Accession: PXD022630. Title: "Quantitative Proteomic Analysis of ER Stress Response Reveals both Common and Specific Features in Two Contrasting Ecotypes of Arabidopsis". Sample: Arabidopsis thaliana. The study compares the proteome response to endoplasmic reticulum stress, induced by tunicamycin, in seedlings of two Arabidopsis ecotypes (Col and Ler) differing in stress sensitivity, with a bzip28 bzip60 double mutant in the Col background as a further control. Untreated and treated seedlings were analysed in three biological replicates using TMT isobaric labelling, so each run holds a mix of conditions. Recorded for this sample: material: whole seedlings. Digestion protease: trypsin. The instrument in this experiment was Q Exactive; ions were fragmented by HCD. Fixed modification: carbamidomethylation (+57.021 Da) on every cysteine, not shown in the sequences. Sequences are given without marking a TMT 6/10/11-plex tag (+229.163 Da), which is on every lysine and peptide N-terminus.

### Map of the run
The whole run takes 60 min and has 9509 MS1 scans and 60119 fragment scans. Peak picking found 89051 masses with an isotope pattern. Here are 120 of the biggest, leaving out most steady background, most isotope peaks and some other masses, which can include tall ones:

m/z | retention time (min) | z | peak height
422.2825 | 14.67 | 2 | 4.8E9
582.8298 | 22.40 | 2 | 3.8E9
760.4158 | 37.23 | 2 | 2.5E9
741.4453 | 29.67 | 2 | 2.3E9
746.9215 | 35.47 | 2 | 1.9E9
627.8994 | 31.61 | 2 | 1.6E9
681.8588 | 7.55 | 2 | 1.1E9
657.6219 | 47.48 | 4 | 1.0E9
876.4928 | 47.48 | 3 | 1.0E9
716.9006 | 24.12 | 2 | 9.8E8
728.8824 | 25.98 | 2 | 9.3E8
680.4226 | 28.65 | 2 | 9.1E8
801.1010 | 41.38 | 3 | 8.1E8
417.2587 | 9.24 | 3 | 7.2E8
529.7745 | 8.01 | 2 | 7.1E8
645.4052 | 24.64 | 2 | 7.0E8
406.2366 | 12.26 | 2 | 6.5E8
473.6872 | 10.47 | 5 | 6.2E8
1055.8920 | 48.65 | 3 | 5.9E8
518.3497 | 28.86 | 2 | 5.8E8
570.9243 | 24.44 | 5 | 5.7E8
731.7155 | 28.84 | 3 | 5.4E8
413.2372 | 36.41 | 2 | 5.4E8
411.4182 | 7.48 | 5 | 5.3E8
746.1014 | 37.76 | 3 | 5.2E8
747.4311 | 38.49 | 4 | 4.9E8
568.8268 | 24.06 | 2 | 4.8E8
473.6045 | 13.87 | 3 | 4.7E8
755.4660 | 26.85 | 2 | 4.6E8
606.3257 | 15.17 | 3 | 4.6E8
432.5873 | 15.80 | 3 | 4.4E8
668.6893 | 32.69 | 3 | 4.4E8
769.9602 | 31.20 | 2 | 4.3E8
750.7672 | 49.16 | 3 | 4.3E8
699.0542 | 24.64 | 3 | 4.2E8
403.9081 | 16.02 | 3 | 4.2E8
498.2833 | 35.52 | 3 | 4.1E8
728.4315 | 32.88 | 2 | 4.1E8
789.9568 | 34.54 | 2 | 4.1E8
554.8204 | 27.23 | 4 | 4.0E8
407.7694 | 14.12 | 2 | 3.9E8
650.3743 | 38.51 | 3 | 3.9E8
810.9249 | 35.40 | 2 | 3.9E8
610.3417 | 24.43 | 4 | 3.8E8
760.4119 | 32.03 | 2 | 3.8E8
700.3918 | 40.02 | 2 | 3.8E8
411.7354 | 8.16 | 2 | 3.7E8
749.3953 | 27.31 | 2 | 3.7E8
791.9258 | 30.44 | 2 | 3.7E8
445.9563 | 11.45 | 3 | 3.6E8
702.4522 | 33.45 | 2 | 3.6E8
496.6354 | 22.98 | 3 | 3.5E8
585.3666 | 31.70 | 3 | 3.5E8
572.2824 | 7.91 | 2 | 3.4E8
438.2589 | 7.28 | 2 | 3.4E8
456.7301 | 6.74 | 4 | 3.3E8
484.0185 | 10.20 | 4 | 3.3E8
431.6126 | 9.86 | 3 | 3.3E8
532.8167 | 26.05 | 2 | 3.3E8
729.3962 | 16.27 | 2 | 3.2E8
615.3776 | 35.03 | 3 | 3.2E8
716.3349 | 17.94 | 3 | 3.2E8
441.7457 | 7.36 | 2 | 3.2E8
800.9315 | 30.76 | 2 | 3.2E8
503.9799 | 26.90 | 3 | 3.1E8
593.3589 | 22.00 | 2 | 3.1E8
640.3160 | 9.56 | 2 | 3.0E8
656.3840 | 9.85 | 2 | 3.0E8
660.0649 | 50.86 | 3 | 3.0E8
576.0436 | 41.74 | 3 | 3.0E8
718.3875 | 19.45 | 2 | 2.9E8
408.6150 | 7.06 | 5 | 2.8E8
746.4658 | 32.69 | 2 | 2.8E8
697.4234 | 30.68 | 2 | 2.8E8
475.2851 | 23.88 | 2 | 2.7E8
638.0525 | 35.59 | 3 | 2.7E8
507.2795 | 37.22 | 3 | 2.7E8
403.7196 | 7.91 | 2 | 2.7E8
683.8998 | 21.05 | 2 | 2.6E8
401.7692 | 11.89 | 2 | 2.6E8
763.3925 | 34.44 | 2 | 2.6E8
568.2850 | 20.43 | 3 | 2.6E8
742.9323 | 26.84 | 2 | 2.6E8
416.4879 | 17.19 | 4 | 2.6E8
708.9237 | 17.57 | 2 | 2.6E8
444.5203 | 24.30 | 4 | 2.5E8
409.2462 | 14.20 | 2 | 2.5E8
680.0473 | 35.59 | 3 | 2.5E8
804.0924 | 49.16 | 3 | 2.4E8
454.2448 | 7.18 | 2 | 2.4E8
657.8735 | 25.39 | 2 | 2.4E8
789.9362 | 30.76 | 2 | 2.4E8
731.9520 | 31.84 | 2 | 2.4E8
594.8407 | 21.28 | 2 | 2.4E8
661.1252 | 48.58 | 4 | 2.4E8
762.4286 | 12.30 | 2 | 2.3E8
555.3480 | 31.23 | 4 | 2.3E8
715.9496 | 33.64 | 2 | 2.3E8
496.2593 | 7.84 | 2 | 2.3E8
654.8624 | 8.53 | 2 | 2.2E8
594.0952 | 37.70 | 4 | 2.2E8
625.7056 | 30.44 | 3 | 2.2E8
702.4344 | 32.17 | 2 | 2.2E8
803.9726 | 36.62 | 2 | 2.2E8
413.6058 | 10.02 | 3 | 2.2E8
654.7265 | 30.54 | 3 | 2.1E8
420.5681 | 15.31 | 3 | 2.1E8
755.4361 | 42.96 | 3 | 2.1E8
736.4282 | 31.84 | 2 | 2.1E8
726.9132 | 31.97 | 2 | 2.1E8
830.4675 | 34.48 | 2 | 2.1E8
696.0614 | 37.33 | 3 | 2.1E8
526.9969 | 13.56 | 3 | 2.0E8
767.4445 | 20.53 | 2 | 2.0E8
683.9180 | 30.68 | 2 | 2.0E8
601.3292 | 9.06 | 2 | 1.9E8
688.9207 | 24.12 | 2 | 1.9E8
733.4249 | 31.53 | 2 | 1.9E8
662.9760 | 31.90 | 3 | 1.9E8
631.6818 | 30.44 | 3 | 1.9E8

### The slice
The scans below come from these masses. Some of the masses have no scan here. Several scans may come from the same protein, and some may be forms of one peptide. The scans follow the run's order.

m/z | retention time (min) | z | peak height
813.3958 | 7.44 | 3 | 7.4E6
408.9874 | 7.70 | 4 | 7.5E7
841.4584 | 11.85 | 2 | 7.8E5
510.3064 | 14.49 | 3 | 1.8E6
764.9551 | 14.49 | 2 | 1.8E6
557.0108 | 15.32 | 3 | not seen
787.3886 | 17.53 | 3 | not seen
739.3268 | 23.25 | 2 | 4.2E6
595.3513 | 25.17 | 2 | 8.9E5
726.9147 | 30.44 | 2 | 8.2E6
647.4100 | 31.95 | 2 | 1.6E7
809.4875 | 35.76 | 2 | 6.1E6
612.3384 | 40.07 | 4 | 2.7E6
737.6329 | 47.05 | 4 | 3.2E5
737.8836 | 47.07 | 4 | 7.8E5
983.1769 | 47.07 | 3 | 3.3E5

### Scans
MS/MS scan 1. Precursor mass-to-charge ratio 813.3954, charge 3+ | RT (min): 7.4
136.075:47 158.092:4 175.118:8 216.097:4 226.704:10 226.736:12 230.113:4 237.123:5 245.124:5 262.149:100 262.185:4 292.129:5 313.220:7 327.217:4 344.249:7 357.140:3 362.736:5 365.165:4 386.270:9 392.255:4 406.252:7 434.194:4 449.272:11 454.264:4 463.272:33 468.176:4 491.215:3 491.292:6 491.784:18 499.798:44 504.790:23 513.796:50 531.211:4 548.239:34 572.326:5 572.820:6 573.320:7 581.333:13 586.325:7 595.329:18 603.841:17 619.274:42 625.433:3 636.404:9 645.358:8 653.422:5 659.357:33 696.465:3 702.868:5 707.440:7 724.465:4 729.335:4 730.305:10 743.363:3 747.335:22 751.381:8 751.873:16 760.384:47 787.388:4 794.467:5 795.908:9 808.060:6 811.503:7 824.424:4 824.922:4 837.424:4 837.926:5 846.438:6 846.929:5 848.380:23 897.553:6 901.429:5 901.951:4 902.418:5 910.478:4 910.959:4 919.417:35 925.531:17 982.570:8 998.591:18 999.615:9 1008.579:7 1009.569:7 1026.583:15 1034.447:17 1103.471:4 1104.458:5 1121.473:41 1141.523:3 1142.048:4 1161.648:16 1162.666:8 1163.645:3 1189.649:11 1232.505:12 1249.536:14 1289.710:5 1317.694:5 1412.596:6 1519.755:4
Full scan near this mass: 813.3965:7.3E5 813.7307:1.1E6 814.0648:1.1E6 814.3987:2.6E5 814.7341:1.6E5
Labelled peaks: {"175.118": "y_1+ +R", "262.149": "y_2+ +S", "434.194": "y_4+ +GD", "491.215": "y_5+ +G", "548.239": "y_6+ +G", "619.274": "y_7+ +A", "747.335": "y_8+ +Q", "848.380": "y_9+ +T", "919.417": "y_10+ +A", "1034.447": "y_11+ +D", "1121.473": "y_12+ +S", "1249.536": "y_13+ +Q", "1412.596": "y_14+ +Y", "386.270": "b_1+ +R", "653.422": "b_4+ +PAV", "327.217": "b_4++", "724.465": "b_5+ +A", "362.736": "b_5++", "811.503": "b_6+ +S", "406.252": "b_6++", "925.531": "b_7+ +N", "463.272": "b_7++", "1026.583": "b_8+ +T", "513.796": "b_8++", "1189.649": "b_9+ +Y", "595.329": "b_9++", "1317.694": "b_10+ +Q", "659.357": "b_10++", "702.868": "b_11++ +S", "1519.755": "b_12+ +D", "760.384": "b_12++", "795.908": "b_13++ +A", "846.438": "b_14++ +T", "158.092": "y_1-NH3+", "245.124": "y_2-NH3+", "531.211": "y_6-NH3+", "729.335": "y_8-H2O+", "730.305": "y_8-NH3+", "365.165": "y_8-H2O++", "1103.471": "y_12-H2O+", "1104.458": "y_12-NH3+", "1232.505": "y_13-NH3+", "636.404": "b_4-NH3+", "707.440": "b_5-NH3+", "794.467": "b_6-NH3+", "454.264": "b_7-H2O++", "1008.579": "b_8-H2O+", "1009.569": "b_8-NH3+", "504.790": "b_8-H2O++", "586.325": "b_9-H2O++", "751.381": "b_12-H2O++", "751.873": "b_12-NH3++", "787.388": "b_13-NH3++", "837.424": "b_14-H2O++", "837.926": "b_14-NH3++", "901.951": "b_15-NH3++", "625.433": "a_4+", "696.465": "a_5+", "897.553": "a_7+", "998.591": "a_8+", "1161.648": "a_9+", "1289.710": "a_10+", "216.097": "int NT", "230.113": "int TQ", "292.129": "int YQ", "136.075": "imm. Y", "846.929": "b_14++ isotope", "1162.666": "a_9+ isotope"}
Possible peptides:
1. RPAVASNTYQSDATQAGGGDSR [very high, 99%]
From: Eukaryotic translation initiation factor 4G (EIF4G, Q76E23)

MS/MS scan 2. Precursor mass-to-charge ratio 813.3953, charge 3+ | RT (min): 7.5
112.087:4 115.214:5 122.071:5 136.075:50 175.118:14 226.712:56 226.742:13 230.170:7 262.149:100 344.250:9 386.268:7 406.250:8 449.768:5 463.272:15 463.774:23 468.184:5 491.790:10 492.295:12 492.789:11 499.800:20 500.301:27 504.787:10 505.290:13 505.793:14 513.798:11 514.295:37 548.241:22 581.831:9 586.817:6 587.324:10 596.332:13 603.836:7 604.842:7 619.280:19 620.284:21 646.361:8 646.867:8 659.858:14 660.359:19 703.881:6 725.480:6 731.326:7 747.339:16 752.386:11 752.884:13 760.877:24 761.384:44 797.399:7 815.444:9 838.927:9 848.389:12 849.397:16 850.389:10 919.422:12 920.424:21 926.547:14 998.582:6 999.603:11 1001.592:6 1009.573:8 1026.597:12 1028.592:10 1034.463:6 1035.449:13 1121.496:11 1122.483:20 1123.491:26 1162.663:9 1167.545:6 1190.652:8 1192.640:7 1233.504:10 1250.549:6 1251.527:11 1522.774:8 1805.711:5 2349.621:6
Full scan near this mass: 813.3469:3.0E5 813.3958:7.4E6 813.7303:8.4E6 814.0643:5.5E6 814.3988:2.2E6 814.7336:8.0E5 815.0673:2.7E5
Same precursor as scan 1 and at about the same time. Recurring here: that scan's y_2+, y_6+, y_7+, y_8+, y_9+, y_10+, y_11+ and y_12+.
Labelled peaks: {"175.118": "y_1+ +R", "262.149": "y_2+ +S", "548.241": "y_6+", "619.280": "y_7+ +A", "747.339": "y_8+ +Q", "848.389": "y_9+ +T", "919.422": "y_10+ +A", "1034.463": "y_11+ +D", "1121.496": "y_12+ +S", "386.268": "b_1+ +R", "406.250": "b_6++", "463.272": "b_7++ +N", "1026.597": "b_8+ +T", "513.798": "b_8++", "1009.573": "b_8-NH3+", "504.787": "b_8-H2O++", "505.290": "b_8-NH3++", "586.817": "b_9-NH3++", "998.582": "a_8+", "112.087": "imm. R-NH3", "136.075": "imm. Y", "230.170": "cleaved tag", "505.793": "b_8-NH3++ isotope"}
Possible peptides:
1. RPAVASNTYQSDATQAGGGDSR [very high, 99%]
From: Eukaryotic translation initiation factor 4G (EIF4G, Q76E23)

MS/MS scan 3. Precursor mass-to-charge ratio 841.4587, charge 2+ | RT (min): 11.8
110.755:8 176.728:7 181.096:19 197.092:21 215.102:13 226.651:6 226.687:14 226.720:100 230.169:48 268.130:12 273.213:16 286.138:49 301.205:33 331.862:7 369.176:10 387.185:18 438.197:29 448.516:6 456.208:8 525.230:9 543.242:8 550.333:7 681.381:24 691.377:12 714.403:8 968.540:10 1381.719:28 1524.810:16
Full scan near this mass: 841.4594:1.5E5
Labelled peaks: {"550.333": "y_3+ +SSK", "681.381": "y_4+ +M", "968.540": "y_7+ +STV", "1381.719": "y_11+", "691.377": "y_11++", "301.205": "b_1+ +A", "714.403": "b_5+", "273.213": "a_1+", "268.130": "int PTS-H2O", "286.138": "int PTS", "230.169": "cleaved tag"}
Possible peptides:
1. APTSQSTVMSSK [high, 90%]
From: Eukaryotic translation initiation factor 4G (EIF4G, Q76E23)

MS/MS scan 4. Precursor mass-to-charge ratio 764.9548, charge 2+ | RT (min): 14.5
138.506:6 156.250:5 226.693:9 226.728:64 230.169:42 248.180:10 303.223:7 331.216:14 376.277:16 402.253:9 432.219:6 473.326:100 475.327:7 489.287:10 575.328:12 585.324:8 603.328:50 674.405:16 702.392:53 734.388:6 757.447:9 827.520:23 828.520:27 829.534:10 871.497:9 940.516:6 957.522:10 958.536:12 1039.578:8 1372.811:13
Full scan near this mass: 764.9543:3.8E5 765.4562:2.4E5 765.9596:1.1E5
Labelled peaks: {"376.277": "y_1+ +K", "473.326": "y_2+ +P", "827.520": "y_6+", "331.216": "b_1+ +T", "402.253": "b_2+ +A", "489.287": "b_3+ +S", "603.328": "b_4+ +N", "702.392": "b_5+ +V", "957.522": "b_8+ +PAS", "585.324": "b_4-H2O+", "1039.578": "b_9-NH3+", "303.223": "a_1+", "575.328": "a_4+", "674.405": "a_5+", "230.169": "cleaved tag"}
Possible peptides:
1. TASNVPASVPK [very high, 99%]
From: Eukaryotic translation initiation factor 4G (EIF4G, Q76E23)

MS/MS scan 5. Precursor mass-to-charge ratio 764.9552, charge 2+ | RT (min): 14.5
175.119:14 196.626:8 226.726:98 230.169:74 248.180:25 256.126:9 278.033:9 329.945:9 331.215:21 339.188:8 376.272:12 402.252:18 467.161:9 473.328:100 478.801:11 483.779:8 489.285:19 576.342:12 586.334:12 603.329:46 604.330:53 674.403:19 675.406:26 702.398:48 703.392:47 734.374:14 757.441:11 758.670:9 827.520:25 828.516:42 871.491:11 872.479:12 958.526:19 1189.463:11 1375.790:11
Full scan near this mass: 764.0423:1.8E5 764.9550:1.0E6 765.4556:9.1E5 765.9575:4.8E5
Same precursor as scan 4 and at about the same time. Shared peaks include scan 4's b_1+, b_2+, b_3+, b_4+, b_5+, y_1+, y_2+ and y_6+.
Labelled peaks: {"376.272": "y_1+ +K", "473.328": "y_2+ +P", "827.520": "y_6+", "331.215": "b_1+ +T", "402.252": "b_2+ +A", "489.285": "b_3+ +S", "603.329": "b_4+ +N", "702.398": "b_5+ +V", "674.403": "a_5+", "256.126": "int PAS", "230.169": "cleaved tag"}
Possible peptides:
1. TASNVPASVPK [very high, 99%]
From: Eukaryotic translation initiation factor 4G (EIF4G, Q76E23)

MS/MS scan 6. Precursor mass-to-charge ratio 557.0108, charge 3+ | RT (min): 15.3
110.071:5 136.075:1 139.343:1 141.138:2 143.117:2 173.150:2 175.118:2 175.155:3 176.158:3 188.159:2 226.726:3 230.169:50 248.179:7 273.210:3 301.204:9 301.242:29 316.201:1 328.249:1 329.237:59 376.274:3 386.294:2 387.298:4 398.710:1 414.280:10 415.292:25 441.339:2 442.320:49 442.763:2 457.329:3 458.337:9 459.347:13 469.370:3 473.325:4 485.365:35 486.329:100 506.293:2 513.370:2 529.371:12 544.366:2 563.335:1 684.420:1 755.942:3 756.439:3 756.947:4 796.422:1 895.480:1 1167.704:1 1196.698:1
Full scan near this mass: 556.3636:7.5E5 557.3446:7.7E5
Labelled peaks: {"376.274": "y_1+ +K", "473.325": "y_2+ +P", "544.366": "y_3+ +A", "329.237": "y_4++ +I", "506.293": "b_7++", "796.422": "b_5-NH3+", "398.710": "b_5-NH3++", "895.480": "b_6-NH3+", "230.169": "cleaved tag"}
Possible peptides:
1. SDRPQVVIAPK isolated at M+1 [moderate, 65%]
2. VIGSHFRGLPK [very low, 10%]
From: Protein NAR1 (NAR1, Q94CL6), if the peptide is right

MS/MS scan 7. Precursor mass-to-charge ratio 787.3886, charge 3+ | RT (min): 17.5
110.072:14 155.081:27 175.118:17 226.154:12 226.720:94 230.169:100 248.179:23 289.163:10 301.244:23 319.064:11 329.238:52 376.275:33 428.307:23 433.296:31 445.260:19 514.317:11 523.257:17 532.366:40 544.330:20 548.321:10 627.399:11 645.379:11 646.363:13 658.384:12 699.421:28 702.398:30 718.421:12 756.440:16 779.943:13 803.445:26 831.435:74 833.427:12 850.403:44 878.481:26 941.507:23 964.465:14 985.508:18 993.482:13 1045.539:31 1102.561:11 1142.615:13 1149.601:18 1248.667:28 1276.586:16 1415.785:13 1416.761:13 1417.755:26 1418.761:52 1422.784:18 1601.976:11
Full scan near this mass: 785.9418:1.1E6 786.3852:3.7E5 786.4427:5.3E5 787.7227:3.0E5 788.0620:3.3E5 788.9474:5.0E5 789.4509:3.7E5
Labelled peaks: {"175.118": "y_1+ +R", "289.163": "y_2+ +N", "523.257": "y_4+ +SF", "850.403": "y_7+ +PTE", "964.465": "y_8+ +N", "1276.586": "y_12+", "445.260": "b_2+ +SQ", "544.330": "b_3+ +V", "645.379": "b_4+ +T", "702.398": "b_5+ +G", "831.435": "b_6+ +E", "985.508": "b_8+ +PG", "803.445": "a_6+", "230.169": "cleaved tag"}
Possible peptides:
1. SQVTGEPGVGGPTNPTESFNR [very high, 99%]
From: Eukaryotic translation initiation factor 4G (EIF4G, Q76E23)

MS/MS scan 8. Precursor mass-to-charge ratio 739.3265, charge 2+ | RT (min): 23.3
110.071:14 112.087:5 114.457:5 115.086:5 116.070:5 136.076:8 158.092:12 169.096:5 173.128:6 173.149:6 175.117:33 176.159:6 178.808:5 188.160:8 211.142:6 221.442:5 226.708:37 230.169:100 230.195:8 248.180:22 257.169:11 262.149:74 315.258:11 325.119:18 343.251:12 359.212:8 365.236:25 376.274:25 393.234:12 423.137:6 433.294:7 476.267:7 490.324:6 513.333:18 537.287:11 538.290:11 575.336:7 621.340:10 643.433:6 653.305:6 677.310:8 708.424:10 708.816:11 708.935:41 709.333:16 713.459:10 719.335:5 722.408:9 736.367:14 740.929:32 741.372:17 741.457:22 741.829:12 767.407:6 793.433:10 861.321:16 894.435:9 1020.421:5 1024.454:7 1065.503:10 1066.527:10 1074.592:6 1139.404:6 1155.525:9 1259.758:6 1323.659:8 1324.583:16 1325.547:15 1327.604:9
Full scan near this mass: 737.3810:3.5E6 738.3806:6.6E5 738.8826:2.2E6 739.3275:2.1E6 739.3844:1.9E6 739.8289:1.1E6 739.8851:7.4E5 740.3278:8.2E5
Labelled peaks: none
Possible peptides: unassigned

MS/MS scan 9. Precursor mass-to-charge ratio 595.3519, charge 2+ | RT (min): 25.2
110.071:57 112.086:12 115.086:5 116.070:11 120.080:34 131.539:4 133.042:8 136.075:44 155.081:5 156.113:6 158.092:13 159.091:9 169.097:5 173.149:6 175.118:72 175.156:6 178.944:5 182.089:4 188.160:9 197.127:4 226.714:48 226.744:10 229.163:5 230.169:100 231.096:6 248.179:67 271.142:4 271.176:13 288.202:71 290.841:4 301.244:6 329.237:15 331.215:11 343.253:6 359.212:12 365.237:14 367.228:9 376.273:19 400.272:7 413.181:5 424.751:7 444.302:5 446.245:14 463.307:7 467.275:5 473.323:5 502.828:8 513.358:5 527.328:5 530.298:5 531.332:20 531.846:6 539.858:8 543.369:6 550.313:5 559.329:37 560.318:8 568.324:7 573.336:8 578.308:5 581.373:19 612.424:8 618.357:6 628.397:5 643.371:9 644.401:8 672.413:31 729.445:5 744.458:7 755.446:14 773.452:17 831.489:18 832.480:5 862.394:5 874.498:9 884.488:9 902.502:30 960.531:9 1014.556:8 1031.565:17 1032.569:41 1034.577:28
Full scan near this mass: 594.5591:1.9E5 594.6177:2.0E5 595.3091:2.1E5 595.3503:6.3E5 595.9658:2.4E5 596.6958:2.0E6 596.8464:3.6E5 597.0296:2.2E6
Labelled peaks: {"175.118": "y_1+ +R", "288.202": "y_2+ +L", "744.458": "y_6+", "831.489": "y_7+ +S", "359.212": "b_1+ +E", "446.245": "b_2+ +S", "559.329": "b_3+ +L", "672.413": "b_4+ +I", "773.452": "b_5+ +T", "902.502": "b_6+ +E", "158.092": "y_1-NH3+", "271.176": "y_2-NH3+", "755.446": "b_5-H2O+", "884.488": "b_6-H2O+", "331.215": "a_1+", "531.332": "a_3+", "874.498": "a_6+", "112.086": "imm. R-NH3", "230.169": "cleaved tag", "832.480": "y_7+ isotope"}
Possible peptides:
1. ESLITELR [very high, 99%]
From: Protein EMSY-LIKE 3 (EML3, F4K2F0) (or a close relative)

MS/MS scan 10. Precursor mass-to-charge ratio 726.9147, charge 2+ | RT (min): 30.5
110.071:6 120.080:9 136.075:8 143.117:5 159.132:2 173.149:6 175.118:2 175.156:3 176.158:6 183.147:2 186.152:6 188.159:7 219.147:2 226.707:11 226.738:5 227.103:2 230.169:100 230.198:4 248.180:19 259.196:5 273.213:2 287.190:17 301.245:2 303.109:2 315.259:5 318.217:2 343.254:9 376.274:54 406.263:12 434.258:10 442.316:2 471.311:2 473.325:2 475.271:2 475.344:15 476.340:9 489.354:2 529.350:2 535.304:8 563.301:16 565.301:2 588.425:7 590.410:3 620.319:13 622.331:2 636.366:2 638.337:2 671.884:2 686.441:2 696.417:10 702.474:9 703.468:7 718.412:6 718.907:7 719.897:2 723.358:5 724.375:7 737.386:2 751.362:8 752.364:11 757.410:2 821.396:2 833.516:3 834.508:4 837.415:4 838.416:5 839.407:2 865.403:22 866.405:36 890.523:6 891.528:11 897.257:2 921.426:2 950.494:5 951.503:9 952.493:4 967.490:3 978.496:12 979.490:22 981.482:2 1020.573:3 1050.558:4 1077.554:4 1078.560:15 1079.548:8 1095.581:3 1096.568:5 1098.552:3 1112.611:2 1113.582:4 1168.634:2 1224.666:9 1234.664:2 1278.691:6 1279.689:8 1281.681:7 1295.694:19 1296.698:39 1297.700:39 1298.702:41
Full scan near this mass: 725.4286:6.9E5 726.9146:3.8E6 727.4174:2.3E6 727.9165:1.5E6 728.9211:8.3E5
Labelled peaks: {"376.274": "y_1+ +K", "475.344": "y_2+ +V", "588.425": "y_3+ +L", "702.474": "y_4+ +N", "890.523": "y_6+ +GM", "287.190": "b_1+ +G", "434.258": "b_2+ +F", "563.301": "b_3+ +E", "620.319": "b_4+ +G", "751.362": "b_5+ +M", "865.403": "b_6+ +N", "978.496": "b_7+ +L", "1077.554": "b_8+ +V", "259.196": "a_1+", "406.263": "a_2+", "535.304": "a_3+", "723.358": "a_5+", "837.415": "a_6+", "950.494": "a_7+", "303.109": "int GMN", "120.080": "imm. F", "230.169": "cleaved tag", "476.340": "y_2+ isotope", "703.468": "y_4+ isotope"}
Possible peptides:
1. GFEGMNLVK [very high, 99%]
From: Protein BOLA1, chloroplastic (BOLA1, Q682I1)

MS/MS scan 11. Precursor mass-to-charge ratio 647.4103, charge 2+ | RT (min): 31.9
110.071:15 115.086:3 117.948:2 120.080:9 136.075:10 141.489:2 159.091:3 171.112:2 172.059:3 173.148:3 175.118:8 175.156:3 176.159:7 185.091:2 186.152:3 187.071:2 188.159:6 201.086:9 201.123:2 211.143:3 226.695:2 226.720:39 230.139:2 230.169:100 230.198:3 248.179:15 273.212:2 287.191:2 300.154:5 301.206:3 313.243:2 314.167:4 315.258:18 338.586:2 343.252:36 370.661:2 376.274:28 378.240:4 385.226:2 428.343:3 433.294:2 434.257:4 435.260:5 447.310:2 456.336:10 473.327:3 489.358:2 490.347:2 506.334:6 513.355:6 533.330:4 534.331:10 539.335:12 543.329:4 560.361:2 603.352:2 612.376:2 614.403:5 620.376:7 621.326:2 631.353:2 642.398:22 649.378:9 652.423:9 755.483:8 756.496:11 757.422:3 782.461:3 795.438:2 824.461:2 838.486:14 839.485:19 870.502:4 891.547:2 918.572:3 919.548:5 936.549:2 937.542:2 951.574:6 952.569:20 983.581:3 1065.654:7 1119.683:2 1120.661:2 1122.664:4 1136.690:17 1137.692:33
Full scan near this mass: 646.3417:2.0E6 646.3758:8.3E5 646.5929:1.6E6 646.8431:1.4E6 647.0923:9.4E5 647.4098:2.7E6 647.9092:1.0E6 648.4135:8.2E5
Labelled peaks: {"376.274": "y_1+ +K", "539.335": "y_2+ +Y", "652.423": "y_3+ +L", "838.486": "y_5+ +GE", "951.574": "y_6+ +I", "343.252": "b_1+ +L", "456.336": "b_2+ +I", "513.355": "b_3+ +G", "642.398": "b_4+ +E", "755.483": "b_5+ +L", "315.258": "a_1+", "428.343": "a_2+", "614.403": "a_4+", "300.154": "int IGE", "136.075": "imm. Y", "230.169": "cleaved tag"}
Possible peptides:
1. LIGELYK [very high, 99%]
From: Eukaryotic translation initiation factor 4G (EIF4G, Q76E23)

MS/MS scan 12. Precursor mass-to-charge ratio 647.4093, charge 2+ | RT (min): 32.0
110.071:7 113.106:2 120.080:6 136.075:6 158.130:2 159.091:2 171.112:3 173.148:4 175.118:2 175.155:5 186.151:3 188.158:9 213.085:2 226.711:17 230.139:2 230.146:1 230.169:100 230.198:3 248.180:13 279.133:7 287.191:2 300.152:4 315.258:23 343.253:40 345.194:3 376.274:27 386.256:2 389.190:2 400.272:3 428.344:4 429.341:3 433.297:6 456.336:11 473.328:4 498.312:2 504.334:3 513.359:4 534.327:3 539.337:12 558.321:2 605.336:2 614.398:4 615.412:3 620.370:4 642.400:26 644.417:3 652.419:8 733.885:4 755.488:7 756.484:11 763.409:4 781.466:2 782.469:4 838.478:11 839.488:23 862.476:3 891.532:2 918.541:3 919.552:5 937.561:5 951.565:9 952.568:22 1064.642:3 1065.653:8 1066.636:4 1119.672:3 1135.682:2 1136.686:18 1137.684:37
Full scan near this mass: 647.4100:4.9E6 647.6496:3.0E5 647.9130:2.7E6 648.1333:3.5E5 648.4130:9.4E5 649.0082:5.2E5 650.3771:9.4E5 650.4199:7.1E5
The same precursor as scan 11 and at about the same time. Recurring here: scan 11's b_3+, b_4+, b_5+, y_1+, y_2+, y_3+, y_5+ and y_6+.
Labelled peaks: {"376.274": "y_1+ +K", "539.337": "y_2+ +Y", "652.419": "y_3+ +L", "781.466": "y_4+ +E", "838.478": "y_5+ +G", "951.565": "y_6+ +I", "343.253": "b_1+ +L", "456.336": "b_2+ +I", "513.359": "b_3+ +G", "642.400": "b_4+ +E", "755.488": "b_5+ +L", "918.541": "b_6+ +Y", "315.258": "a_1+", "428.344": "a_2+", "614.398": "a_4+", "300.152": "int IGE", "136.075": "imm. Y", "230.169": "cleaved tag"}
Possible peptides:
1. LIGELYK [very high, 99%]
From: Eukaryotic translation initiation factor 4G (EIF4G, Q76E23)

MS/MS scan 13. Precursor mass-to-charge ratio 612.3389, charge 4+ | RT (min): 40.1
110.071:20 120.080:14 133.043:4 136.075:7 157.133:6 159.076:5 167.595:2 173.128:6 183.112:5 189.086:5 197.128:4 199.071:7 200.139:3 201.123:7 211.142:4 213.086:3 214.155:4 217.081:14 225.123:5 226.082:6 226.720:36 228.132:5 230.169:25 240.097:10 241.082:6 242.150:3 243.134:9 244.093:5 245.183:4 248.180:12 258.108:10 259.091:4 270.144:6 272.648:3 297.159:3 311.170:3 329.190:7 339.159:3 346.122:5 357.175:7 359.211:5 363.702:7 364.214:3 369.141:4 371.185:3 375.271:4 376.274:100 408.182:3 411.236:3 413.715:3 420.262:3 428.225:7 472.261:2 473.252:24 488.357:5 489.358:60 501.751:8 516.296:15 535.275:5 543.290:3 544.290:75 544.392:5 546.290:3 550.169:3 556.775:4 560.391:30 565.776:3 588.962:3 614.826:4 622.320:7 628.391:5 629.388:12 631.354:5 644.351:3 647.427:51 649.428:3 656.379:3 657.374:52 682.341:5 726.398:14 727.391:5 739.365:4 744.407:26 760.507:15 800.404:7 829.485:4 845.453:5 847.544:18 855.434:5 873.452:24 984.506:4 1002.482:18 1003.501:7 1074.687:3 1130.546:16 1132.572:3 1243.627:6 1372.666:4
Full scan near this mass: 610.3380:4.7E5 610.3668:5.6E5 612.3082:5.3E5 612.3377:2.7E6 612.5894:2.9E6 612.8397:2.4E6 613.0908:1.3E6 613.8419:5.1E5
Labelled peaks: {"376.274": "y_1+ +K", "489.358": "y_2+ +I", "245.183": "y_2++", "560.391": "y_3+ +A", "647.427": "y_4+ +S", "760.507": "y_5+ +L", "847.544": "y_6+ +S", "359.211": "b_1+ +E", "473.252": "b_2+ +N", "544.290": "b_3+ +A", "657.374": "b_4+ +L", "744.407": "b_5+ +S", "873.452": "b_6+ +E", "1002.482": "b_7+ +E", "1130.546": "b_8+ +Q", "1243.627": "b_9+ +L", "1372.666": "b_10+ +E", "726.398": "b_5-H2O+", "727.391": "b_5-NH3+", "855.434": "b_6-H2O+", "516.296": "a_3+", "629.388": "a_4+", "845.453": "a_6+", "159.076": "int SA", "173.128": "int LS-CO", "183.112": "int LS-H2O", "189.086": "int SE-CO", "199.071": "int SE-H2O", "200.139": "int NL-CO", "201.123": "int LS", "214.155": "int QL-CO", "217.081": "int SE", "225.123": "int LE-H2O", "226.082": "int EN-H2O", "228.132": "int NL", "240.097": "int EQ-H2O", "241.082": "int EE-H2O", "242.150": "int QL", "243.134": "int LE", "244.093": "int EN", "258.108": "int EQ", "259.091": "int EE", "339.159": "int LEN-H2O", "346.122": "int SEE", "357.175": "int LEN", "371.185": "int EQL", "230.169": "cleaved tag", "1003.501": "b_7+ isotope"}
Possible peptides:
1. ENALSEEQLENLSLSAIK [very high, 99%]
From: Eukaryotic translation initiation factor 4G (EIF4G, Q76E23)

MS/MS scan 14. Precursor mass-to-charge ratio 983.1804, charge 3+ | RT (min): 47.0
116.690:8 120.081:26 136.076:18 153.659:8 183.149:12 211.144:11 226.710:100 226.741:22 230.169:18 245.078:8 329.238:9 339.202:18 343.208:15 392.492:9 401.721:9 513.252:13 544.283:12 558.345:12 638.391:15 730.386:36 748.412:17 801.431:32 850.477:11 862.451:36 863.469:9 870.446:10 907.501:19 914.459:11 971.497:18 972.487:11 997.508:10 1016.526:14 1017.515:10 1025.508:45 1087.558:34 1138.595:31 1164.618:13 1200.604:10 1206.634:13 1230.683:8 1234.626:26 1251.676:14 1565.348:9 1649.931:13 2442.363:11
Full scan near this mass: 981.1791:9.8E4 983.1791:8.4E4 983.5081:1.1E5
Labelled peaks: {"343.208": "y_3+ +PAR", "971.497": "y_9+", "329.238": "b_1+ +V", "558.345": "b_4+ +AAS", "730.386": "b_6+ +GD", "801.431": "b_7+ +A", "1016.526": "b_9+ +SQ", "1087.558": "b_10+ +A", "1234.626": "b_11+ +F", "638.391": "y_6-CH4SO+", "850.477": "y_8-CH4SO+", "907.501": "y_9-CH4SO+", "870.446": "b_8-H2O+", "1206.634": "a_11+", "339.202": "int PLQ", "120.081": "imm. F", "230.169": "cleaved tag", "972.487": "y_9+ isotope", "1017.515": "b_9+ isotope"}
Possible peptides:
1. VAASGDASQAFPLQFGSLGPDLM[Oxidation]VPAR [high, 90%]
From: Eukaryotic translation initiation factor 4G (EIF4G, Q76E23)

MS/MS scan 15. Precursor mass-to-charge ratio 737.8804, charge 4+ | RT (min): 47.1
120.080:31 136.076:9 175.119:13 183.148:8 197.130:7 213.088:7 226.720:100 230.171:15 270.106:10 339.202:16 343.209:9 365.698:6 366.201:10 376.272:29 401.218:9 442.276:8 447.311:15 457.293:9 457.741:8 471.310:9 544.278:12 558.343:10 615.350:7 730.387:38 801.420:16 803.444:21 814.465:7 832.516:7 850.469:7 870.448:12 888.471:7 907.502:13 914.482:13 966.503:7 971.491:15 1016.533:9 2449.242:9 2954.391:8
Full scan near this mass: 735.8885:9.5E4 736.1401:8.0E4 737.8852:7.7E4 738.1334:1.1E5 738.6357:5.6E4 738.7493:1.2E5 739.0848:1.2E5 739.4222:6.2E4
Labelled peaks: {"175.119": "y_1+ +R", "343.209": "y_3+ +PA", "442.276": "y_4+ +V", "914.482": "y_8+", "457.741": "y_8++", "971.491": "y_9+ +G", "966.503": "y_18++", "471.310": "b_3+ +VAA", "558.343": "b_4+ +S", "615.350": "b_5+ +G", "730.387": "b_6+ +D", "801.420": "b_7+ +A", "888.471": "b_8+ +S", "1016.533": "b_9+ +Q", "850.469": "y_8-CH4SO+", "907.502": "y_9-CH4SO+", "870.448": "b_8-H2O+", "270.106": "int GPD", "339.202": "int PLQ", "120.080": "imm. F", "230.171": "cleaved tag"}
Possible peptides:
1. VAASGDASQAFPLQFGSLGPDLM[Oxidation]VPAR isolated at M+1 [high, 85%]
2. VAASGDASQAFPLQ[Deamidated]FGSLGPDLM[Oxidation]VPAR [very low, 5%]
From: Eukaryotic translation initiation factor 4G (EIF4G, Q76E23)

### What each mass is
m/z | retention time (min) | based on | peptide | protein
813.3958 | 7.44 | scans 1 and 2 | RPAVASNTYQSDATQAGGGDSR | EIF4G
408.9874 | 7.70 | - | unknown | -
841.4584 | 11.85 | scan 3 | APTSQSTVMSSK | EIF4G
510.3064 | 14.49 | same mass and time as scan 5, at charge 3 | TASNVPASVPK | EIF4G
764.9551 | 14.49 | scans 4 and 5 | TASNVPASVPK | EIF4G
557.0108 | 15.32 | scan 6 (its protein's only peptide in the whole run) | SDRPQVVIAPK isolated at M+1 (uncertain) | NAR1, if the peptide is right (rests on one peptide)
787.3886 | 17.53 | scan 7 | SQVTGEPGVGGPTNPTESFNR | EIF4G
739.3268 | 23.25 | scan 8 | unknown | -
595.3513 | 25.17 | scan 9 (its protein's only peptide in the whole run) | ESLITELR | EML3 (or a close relative) (rests on one peptide)
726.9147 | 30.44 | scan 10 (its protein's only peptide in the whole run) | GFEGMNLVK | BOLA1 (rests on one peptide)
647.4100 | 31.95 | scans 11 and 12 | LIGELYK | EIF4G
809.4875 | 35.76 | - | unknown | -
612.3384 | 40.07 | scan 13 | ENALSEEQLENLSLSAIK | EIF4G
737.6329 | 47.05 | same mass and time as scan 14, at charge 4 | VAASGDASQAFPLQFGSLGPDLM[Oxidation]VPAR | EIF4G
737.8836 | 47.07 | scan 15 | VAASGDASQAFPLQFGSLGPDLM[Oxidation]VPAR isolated at M+1 | EIF4G
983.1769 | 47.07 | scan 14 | VAASGDASQAFPLQFGSLGPDLM[Oxidation]VPAR | EIF4G

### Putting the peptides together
- Scans 1, 2, 3, 4, 5, 7, 11, 12, 13, 14 and 15: 7 peptides of Eukaryotic translation initiation factor 4G (EIF4G, Q76E23). These scans cover residues 102-122, 130-141, 151-177, 200-210, 1228-1234, 1442-1463 and 1532-1549 of its 1727 residues.